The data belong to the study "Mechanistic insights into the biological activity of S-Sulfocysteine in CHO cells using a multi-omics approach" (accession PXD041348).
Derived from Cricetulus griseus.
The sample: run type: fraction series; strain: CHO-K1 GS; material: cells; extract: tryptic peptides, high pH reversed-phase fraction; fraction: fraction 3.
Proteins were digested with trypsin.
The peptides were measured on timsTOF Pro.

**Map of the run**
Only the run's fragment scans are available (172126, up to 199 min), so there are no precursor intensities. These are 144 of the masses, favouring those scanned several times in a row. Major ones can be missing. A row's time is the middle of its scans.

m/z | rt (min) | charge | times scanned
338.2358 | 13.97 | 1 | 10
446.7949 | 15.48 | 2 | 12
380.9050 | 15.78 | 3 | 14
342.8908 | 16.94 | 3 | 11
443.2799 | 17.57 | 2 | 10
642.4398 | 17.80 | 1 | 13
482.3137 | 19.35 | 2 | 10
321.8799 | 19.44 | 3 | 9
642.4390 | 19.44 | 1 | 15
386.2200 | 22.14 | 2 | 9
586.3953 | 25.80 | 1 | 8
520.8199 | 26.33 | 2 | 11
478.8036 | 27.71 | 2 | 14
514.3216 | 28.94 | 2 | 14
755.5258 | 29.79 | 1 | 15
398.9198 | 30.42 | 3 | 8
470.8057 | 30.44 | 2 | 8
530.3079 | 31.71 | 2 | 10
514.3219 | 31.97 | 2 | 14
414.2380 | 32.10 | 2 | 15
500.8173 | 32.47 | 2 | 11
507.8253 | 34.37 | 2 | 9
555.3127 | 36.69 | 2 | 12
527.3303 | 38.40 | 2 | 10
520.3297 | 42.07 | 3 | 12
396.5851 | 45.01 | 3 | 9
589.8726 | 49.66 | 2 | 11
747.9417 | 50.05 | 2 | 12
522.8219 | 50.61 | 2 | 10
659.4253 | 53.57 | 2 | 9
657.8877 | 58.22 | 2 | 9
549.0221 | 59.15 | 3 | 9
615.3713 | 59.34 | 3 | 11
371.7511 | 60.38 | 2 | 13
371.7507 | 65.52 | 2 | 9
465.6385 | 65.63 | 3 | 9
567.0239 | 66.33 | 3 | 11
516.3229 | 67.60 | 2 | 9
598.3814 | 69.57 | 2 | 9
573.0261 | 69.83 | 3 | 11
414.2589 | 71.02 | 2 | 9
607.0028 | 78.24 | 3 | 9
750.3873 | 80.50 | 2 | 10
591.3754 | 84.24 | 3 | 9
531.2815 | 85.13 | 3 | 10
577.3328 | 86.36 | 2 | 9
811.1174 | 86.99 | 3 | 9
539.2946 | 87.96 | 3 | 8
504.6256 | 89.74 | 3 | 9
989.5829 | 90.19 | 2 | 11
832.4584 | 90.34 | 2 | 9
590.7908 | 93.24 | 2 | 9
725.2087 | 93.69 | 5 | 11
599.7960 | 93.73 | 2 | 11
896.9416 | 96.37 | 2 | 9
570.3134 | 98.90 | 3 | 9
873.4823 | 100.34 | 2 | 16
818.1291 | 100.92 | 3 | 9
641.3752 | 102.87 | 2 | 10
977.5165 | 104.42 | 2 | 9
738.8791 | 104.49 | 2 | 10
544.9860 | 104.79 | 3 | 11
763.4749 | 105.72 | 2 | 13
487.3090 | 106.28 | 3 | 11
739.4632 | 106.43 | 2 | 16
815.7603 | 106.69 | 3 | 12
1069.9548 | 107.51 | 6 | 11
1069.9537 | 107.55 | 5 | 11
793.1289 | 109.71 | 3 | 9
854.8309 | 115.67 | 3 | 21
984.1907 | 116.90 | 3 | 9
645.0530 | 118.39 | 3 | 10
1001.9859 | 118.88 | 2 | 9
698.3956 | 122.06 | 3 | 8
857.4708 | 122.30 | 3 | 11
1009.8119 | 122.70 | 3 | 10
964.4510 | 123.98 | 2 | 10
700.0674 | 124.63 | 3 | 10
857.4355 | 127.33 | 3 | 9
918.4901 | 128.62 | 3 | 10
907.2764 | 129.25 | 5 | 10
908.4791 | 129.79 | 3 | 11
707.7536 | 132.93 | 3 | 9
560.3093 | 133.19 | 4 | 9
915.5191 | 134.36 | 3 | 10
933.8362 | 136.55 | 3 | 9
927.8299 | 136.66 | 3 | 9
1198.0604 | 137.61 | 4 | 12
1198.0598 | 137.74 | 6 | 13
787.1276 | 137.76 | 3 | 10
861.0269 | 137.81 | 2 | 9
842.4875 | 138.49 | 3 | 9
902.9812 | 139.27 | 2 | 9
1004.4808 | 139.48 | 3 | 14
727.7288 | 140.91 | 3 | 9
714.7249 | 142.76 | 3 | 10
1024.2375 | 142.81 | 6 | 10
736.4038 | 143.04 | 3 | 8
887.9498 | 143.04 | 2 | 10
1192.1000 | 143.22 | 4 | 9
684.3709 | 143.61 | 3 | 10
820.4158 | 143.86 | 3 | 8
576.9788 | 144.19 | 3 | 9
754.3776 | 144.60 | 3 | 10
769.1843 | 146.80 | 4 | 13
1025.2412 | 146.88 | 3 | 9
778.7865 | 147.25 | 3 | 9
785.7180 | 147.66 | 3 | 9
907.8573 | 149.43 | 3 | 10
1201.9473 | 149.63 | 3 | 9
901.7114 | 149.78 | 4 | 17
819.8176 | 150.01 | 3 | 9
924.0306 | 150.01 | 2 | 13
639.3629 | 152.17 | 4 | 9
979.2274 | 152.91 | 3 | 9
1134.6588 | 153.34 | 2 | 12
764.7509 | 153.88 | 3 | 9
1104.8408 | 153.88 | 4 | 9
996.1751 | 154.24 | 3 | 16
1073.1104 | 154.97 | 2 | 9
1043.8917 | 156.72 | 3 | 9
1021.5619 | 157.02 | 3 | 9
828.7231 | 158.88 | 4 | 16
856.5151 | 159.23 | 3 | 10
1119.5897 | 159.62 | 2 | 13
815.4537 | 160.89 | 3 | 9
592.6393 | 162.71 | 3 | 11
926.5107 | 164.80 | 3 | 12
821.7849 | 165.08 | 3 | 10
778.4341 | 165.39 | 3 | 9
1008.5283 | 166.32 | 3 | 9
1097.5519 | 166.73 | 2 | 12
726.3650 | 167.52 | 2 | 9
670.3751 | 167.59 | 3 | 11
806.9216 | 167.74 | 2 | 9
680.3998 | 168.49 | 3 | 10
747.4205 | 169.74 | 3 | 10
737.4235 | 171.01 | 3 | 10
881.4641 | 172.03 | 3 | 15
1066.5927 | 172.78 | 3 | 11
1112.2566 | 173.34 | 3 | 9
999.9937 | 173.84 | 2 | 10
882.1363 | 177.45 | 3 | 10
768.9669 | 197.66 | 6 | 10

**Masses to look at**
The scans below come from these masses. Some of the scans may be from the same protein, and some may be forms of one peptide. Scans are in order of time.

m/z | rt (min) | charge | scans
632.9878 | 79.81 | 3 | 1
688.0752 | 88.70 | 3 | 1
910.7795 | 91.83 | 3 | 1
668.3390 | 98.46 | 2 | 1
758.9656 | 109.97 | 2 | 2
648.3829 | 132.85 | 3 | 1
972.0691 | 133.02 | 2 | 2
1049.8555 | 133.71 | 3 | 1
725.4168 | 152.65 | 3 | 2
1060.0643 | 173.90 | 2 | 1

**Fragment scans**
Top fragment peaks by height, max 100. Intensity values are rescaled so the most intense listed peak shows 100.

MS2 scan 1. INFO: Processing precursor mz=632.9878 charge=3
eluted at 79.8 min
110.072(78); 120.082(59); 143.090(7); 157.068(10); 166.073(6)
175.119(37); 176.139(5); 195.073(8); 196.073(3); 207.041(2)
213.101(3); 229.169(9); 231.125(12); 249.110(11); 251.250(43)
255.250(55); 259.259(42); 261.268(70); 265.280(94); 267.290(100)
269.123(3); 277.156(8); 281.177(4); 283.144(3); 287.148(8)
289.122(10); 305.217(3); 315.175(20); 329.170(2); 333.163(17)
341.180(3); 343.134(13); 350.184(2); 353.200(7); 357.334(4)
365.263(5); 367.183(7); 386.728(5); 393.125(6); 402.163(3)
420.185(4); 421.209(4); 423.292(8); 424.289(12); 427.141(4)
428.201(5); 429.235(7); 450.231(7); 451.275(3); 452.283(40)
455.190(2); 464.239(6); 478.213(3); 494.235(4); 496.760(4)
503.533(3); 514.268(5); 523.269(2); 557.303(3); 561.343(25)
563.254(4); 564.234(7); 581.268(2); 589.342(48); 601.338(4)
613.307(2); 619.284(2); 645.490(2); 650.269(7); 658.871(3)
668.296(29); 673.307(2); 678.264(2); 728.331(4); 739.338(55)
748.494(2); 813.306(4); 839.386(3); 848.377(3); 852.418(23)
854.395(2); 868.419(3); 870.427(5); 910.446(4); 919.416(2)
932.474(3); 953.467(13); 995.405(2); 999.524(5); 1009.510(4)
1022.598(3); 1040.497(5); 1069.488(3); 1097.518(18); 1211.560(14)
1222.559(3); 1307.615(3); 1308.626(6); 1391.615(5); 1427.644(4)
Proposed peptide: [+304.2071]-FHPNGSTLASSGFDR
Confidence: 99%
Assigned peaks:
| m/z | ion |
|---|---|
| 175.12 | y1 |
| 494.24 | y4 |
| 581.27 | y5 |
| 668.30 | y6 |
| 739.34 | y7 |
| 852.42 | y8 |
| 953.47 | y9 |
| 1040.50 | y10 |
| 1097.52 | y11 |
| 1211.56 | y12 |
| 1308.63 | y13 |
| 452.28 | b1 |
| 589.34 | b2 |
| 429.24 | b5++ |
| 523.27 | b7++ |
| 420.19 | y3-NH3 |
| 563.25 | y5-H2O |
| 564.23 | y5-NH3 |
| 464.24 | b6-NH3++ |
| 514.27 | b7-H2O++ |
| 424.29 | a1 |
| 561.34 | a2 |
| 269.12 | internal-PNG |
| 110.07 | imm(H) |
| 120.08 | imm(F) |

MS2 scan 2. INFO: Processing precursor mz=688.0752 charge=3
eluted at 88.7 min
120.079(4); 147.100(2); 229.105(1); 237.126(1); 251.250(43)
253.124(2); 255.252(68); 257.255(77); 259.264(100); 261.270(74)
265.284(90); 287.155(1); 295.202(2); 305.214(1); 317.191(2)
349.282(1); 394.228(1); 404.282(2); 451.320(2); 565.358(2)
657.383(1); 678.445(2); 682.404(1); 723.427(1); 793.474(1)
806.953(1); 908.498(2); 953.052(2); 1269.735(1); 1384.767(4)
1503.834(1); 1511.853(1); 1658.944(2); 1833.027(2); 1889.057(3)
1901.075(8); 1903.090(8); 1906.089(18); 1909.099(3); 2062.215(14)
Proposed peptide: [+304.2071]-VFNGK[+304.2071]DDINK[+304.2071]
Confidence: 90%
Assigned peaks:
| m/z | ion |
|---|---|
| 451.32 | y1 |
| 565.36 | y2 |
| 678.45 | y3 |
| 793.47 | y4 |
| 908.50 | y5 |
| 1511.85 | y8 |
| 1658.94 | y9 |
| 404.28 | b1 |
| 1269.74 | b6 |
| 1384.77 | b7 |
| 682.40 | p-NH3+++ |
| 2062.22 | p |
| 120.08 | imm(F) |
| 305.21 | tag ion |

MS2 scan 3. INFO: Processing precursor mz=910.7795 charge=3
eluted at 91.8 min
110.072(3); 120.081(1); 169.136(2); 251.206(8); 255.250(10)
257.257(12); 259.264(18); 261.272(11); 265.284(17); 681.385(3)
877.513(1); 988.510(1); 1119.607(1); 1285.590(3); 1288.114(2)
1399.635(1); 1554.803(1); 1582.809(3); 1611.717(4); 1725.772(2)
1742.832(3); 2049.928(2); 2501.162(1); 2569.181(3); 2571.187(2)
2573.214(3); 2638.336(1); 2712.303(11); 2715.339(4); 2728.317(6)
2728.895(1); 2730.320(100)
Proposed peptide: [+304.2071]-AFASPVQNPDNHC[+57.0215]FC[+57.0215]TEK[+304.2071]
Confidence: 90%
Assigned peaks:
| m/z | ion |
|---|---|
| 988.51 | y5 |
| 1285.59 | y7 |
| 1399.64 | y8 |
| 1611.72 | y10 |
| 1725.77 | y11 |
| 681.39 | b4 |
| 877.51 | b6 |
| 1119.61 | b8 |
| 1582.81 | b12 |
| 1742.83 | b13 |
| 2049.93 | b15 |
| 1554.80 | a12 |
| 2730.32 | p |
| 110.07 | imm(H) |
| 120.08 | imm(F) |

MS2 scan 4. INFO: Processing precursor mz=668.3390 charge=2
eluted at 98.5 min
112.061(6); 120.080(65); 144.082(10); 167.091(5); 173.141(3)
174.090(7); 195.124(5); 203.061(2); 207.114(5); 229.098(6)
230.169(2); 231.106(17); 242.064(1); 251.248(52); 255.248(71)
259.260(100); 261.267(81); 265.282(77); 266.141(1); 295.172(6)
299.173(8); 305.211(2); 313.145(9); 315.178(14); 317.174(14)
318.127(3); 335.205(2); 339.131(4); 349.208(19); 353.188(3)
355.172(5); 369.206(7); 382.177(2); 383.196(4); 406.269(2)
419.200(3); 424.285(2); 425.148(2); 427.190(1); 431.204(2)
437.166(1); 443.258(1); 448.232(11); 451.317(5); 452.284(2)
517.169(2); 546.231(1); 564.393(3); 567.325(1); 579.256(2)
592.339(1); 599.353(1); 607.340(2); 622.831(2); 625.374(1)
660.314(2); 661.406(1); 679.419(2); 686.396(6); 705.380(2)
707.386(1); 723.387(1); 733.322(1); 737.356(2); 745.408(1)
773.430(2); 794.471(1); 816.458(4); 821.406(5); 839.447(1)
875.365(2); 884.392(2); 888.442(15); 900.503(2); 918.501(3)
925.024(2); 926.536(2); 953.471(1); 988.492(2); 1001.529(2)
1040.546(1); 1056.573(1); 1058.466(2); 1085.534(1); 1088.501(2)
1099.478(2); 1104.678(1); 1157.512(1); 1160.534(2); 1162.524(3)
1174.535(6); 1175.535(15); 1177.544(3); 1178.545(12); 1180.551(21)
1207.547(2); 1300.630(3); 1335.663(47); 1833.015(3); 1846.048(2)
Proposed peptide: [+304.2071]-FFSSDIC[+57.0215]R
Confidence: 90%
Assigned peaks:
| m/z | ion |
|---|---|
| 448.23 | y3 |
| 884.39 | y7 |
| 452.28 | b1 |
| 599.35 | b2 |
| 686.40 | b3 |
| 773.43 | b4 |
| 888.44 | b5 |
| 1001.53 | b6 |
| 318.13 | y2-NH3 |
| 431.20 | y3-NH3 |
| 546.23 | y4-NH3 |
| 424.29 | a1 |
| 120.08 | imm(F) |

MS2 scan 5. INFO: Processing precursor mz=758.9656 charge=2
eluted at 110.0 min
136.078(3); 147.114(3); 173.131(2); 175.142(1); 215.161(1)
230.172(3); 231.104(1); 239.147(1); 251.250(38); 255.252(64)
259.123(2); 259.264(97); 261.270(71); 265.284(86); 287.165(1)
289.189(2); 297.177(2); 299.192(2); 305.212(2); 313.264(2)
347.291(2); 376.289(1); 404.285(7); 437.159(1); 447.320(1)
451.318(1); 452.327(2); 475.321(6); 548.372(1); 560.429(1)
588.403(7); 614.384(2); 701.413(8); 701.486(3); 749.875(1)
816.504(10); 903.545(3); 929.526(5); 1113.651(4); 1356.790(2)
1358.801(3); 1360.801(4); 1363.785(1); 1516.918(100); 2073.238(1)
Proposed peptide: [+304.2071]-VAIIDSYK[+304.2071]
Confidence: 90%
Assigned peaks:
| m/z | ion |
|---|---|
| 451.32 | y1 |
| 614.38 | y2 |
| 701.41 | y3 |
| 929.53 | y5 |
| 1113.65 | y7 |
| 404.29 | b1 |
| 475.32 | b2 |
| 588.40 | b3 |
| 701.49 | b4 |
| 816.50 | b5 |
| 903.55 | b6 |
| 376.29 | a1 |
| 447.32 | a2 |
| 1516.92 | p |
| 136.08 | imm(Y) |
| 305.21 | tag ion |

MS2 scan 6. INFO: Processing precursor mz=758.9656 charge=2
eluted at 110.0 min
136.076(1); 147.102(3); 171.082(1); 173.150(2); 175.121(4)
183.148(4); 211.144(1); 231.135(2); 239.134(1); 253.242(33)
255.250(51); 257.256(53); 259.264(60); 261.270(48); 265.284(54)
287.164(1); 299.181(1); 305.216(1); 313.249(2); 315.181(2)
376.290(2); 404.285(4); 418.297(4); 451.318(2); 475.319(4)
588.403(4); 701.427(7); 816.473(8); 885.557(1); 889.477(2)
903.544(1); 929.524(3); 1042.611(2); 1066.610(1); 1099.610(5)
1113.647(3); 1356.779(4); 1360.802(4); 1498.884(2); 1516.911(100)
The same precursor as scan 5 and at about the same time. Recurring here: that scan's b1, b2, b3, b6, y1, y5 and y7.
Proposed peptide: [+304.2071]-VAIIDSYK[+304.2071]
Confidence: 85%
Assigned peaks:
| m/z | ion |
|---|---|
| 451.32 | y1 |
| 929.52 | y5 |
| 1042.61 | y6 |
| 1113.65 | y7 |
| 404.29 | b1 |
| 475.32 | b2 |
| 588.40 | b3 |
| 903.54 | b6 |
| 1066.61 | b7 |
| 376.29 | a1 |
| 136.08 | imm(Y) |
| 305.22 | tag ion |

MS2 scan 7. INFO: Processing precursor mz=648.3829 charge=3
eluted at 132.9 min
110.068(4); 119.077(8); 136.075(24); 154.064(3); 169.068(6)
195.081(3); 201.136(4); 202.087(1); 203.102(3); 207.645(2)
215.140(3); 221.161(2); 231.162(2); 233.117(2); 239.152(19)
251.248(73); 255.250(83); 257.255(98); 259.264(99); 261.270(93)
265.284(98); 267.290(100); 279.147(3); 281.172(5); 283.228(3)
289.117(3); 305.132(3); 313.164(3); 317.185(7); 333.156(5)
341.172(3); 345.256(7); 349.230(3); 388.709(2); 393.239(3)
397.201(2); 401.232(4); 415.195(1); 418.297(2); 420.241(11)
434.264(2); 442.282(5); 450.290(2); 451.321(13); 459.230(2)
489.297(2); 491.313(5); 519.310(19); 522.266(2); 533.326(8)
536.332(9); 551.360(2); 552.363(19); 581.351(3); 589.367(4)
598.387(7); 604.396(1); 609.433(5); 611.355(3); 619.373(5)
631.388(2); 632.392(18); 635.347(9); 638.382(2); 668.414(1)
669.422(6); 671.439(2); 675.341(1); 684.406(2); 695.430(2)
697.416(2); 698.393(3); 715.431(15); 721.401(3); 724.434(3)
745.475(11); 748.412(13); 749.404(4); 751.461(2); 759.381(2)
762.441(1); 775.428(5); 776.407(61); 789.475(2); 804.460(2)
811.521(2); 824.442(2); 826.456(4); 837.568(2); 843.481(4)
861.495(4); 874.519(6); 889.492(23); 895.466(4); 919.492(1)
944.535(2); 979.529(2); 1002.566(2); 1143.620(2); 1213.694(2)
Proposed peptide: [+304.2071]-EVVLEEGTIAFK[+304.2071]
Confidence: 90%
Assigned peaks:
| m/z | ion |
|---|---|
| 451.32 | y1 |
| 598.39 | y2 |
| 669.42 | y3 |
| 442.28 | y5++ |
| 533.33 | b2 |
| 632.39 | b3 |
| 745.48 | b4 |
| 874.52 | b5 |
| 1143.62 | b8-H2O |
| 604.40 | a3 |
Probable co-eluting peptide: [+304.2071]-DVQELLTQYTK[+304.2071] (3+, m/z 649.37): b2 519.31, y2 552.36, y3 715.43, b4 776.41, b5 889.49, y5 944.54

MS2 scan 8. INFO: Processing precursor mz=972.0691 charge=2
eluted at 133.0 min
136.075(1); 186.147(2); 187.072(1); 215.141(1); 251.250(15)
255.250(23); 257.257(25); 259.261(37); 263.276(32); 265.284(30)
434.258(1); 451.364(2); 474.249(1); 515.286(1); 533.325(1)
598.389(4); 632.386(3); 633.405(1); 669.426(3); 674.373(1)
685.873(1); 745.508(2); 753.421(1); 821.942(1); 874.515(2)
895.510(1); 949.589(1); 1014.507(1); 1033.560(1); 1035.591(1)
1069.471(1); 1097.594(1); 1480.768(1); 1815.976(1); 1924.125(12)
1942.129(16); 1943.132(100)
The same neutral mass as scan 7, in a different charge state and at about the same time. Recurring here: that scan's b2, b5, y2 and y3.
Proposed peptide: [+304.2071]-EVVLEEGTIAFK[+304.2071]
Confidence: 90%
Assigned peaks:
| m/z | ion |
|---|---|
| 598.39 | y2 |
| 669.43 | y3 |
| 434.26 | b1 |
| 533.33 | b2 |
| 874.52 | b5 |
| 1943.13 | p |

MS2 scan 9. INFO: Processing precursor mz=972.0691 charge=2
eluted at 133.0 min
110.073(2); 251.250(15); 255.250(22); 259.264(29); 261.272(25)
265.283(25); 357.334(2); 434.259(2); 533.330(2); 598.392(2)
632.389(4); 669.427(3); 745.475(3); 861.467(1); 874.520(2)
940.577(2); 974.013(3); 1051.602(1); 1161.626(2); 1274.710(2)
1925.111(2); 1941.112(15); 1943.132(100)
Same precursor as scan 8 and at about the same time. Shared peaks include scan 8's b1, b2, b5, y2 and y3.
Proposed peptide: [+304.2071]-EVVLEEGTIAFK[+304.2071]
Confidence: 90%
Assigned peaks:
| m/z | ion |
|---|---|
| 598.39 | y2 |
| 669.43 | y3 |
| 940.58 | y6 |
| 434.26 | b1 |
| 533.33 | b2 |
| 632.39 | b3 |
| 745.48 | b4 |
| 874.52 | b5 |
| 1161.63 | b8 |
| 1274.71 | b9 |
| 1051.60 | y7-H2O |
| 1943.13 | p |

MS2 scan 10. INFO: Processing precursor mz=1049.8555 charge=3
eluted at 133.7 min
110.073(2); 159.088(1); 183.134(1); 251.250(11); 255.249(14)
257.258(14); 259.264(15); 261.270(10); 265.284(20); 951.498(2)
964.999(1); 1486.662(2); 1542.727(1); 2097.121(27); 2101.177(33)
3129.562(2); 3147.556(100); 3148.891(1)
Proposed peptide: [+304.2071]-C[+57.0215]SSLQAPIMLLSGHEGEVYC[+57.0215]C[+57.0215]K[+304.2071]
Confidence: 60%
Assigned peaks:
| m/z | ion |
|---|---|
| 1542.73 | y10 |
| 951.50 | b6 |
| 965.00 | b15++ |
| 3147.56 | p |
| 110.07 | imm(H) |

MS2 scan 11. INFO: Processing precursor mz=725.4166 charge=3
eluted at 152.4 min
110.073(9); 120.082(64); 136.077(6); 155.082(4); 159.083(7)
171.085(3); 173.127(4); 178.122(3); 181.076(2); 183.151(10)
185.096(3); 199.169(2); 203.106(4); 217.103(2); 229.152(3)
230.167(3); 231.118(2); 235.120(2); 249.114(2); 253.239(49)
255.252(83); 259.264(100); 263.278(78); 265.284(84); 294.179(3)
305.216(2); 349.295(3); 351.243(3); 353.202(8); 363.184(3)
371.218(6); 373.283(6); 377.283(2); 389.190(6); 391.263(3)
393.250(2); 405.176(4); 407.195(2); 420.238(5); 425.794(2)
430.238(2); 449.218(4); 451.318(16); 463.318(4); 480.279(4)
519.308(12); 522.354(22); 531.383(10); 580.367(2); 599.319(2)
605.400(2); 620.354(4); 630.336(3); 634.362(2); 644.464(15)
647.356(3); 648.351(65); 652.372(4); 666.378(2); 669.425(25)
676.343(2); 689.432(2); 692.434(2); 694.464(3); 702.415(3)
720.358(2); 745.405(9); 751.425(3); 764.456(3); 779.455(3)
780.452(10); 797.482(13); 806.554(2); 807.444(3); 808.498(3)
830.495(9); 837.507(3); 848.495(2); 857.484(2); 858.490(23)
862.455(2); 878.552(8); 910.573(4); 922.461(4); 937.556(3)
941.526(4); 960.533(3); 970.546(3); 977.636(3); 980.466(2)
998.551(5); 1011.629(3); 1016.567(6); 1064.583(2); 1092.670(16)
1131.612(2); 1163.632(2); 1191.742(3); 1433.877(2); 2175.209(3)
Proposed peptide: [+304.2071]-DVEPITGFTLQFAK[+304.2071]
Confidence: 99%
Assigned peaks:
| m/z | ion |
|---|---|
| 451.32 | y1 |
| 522.35 | y2 |
| 669.43 | y3 |
| 797.48 | y4 |
| 910.57 | y5 |
| 1011.63 | y6 |
| 420.24 | b1 |
| 519.31 | b2 |
| 648.35 | b3 |
| 745.41 | b4 |
| 858.49 | b5 |
| 1016.57 | b7 |
| 1163.63 | b8 |
| 780.45 | y4-NH3 |
| 630.34 | b3-H2O |
| 941.53 | b6-H2O |
| 998.55 | b7-H2O |
| 620.35 | a3 |
| 830.50 | a5 |
| 407.20 | internal-TGFT |
| 120.08 | imm(F) |
| 305.22 | tag ion |

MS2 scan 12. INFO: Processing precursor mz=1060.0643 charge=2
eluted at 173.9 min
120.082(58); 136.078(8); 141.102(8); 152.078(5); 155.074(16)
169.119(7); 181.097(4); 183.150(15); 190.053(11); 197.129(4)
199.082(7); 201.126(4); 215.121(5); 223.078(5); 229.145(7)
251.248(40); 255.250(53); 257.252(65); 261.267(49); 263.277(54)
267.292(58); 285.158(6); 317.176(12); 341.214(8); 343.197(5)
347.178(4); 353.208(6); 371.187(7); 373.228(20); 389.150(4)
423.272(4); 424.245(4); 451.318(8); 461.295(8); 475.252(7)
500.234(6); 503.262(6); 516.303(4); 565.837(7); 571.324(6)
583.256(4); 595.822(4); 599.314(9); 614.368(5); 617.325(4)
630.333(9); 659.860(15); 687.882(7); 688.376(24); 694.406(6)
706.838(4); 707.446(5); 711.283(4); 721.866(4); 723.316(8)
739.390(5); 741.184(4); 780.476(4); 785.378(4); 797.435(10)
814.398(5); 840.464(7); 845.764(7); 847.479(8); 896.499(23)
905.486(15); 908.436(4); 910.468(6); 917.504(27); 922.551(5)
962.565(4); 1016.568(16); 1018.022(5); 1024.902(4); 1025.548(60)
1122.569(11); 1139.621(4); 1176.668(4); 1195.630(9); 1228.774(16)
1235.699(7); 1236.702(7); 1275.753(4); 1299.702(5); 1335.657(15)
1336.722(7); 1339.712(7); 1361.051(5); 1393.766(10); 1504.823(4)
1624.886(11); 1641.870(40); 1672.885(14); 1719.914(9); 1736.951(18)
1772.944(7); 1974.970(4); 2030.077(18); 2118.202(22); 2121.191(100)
Proposed peptide: [+304.2071]-TYLDVEPITGFTLQFA
Confidence: 95%
Assigned peaks:
| m/z | ion |
|---|---|
| 797.44 | b4 |
| 896.50 | b5 |
| 1025.55 | b6 |
| 1235.70 | b8 |
| 1336.72 | b9 |
| 1393.77 | b10 |
| 1641.87 | b12 |
| 2030.08 | b15 |
| 1736.95 | b13-H2O |
| 120.08 | imm(F) |
| 136.08 | imm(Y) |
| 1236.70 | b8 M+1 |

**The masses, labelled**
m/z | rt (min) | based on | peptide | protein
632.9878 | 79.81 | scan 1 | [+304.2071]-FHPNGSTLASSGFDR | Snrnp40
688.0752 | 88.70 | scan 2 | [+304.2071]-VFNGK[+304.2071]DDINK[+304.2071] | Cd36
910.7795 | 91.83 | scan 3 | [+304.2071]-AFASPVQNPDNHC[+57.0215]FC[+57.0215]TEK[+304.2071] | Cd36
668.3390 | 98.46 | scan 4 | [+304.2071]-FFSSDIC[+57.0215]R | Cd36
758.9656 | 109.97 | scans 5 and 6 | [+304.2071]-VAIIDSYK[+304.2071] | Cd36
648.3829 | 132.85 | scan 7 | [+304.2071]-EVVLEEGTIAFK[+304.2071] | Cd36
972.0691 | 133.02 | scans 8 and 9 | [+304.2071]-EVVLEEGTIAFK[+304.2071] | Cd36
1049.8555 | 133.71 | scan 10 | [+304.2071]-C[+57.0215]SSLQAPIMLLSGHEGEVYC[+57.0215]C[+57.0215]K[+304.2071] (uncertain) | Snrnp40, if the peptide is right
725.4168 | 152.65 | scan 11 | [+304.2071]-DVEPITGFTLQFAK[+304.2071] | Cd36
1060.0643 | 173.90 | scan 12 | [+304.2071]-TYLDVEPITGFTLQFA | Cd36

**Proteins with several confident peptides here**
- Scans 2, 3, 4, 5, 6, 7, 8, 9, 11 and 12: 7 peptides of Platelet glycoprotein 4 (Cd36, A0A061IQI3). These scans cover residues 41-52, 214-231, 266-273, 299-316 and 369-385 of its 472 residues.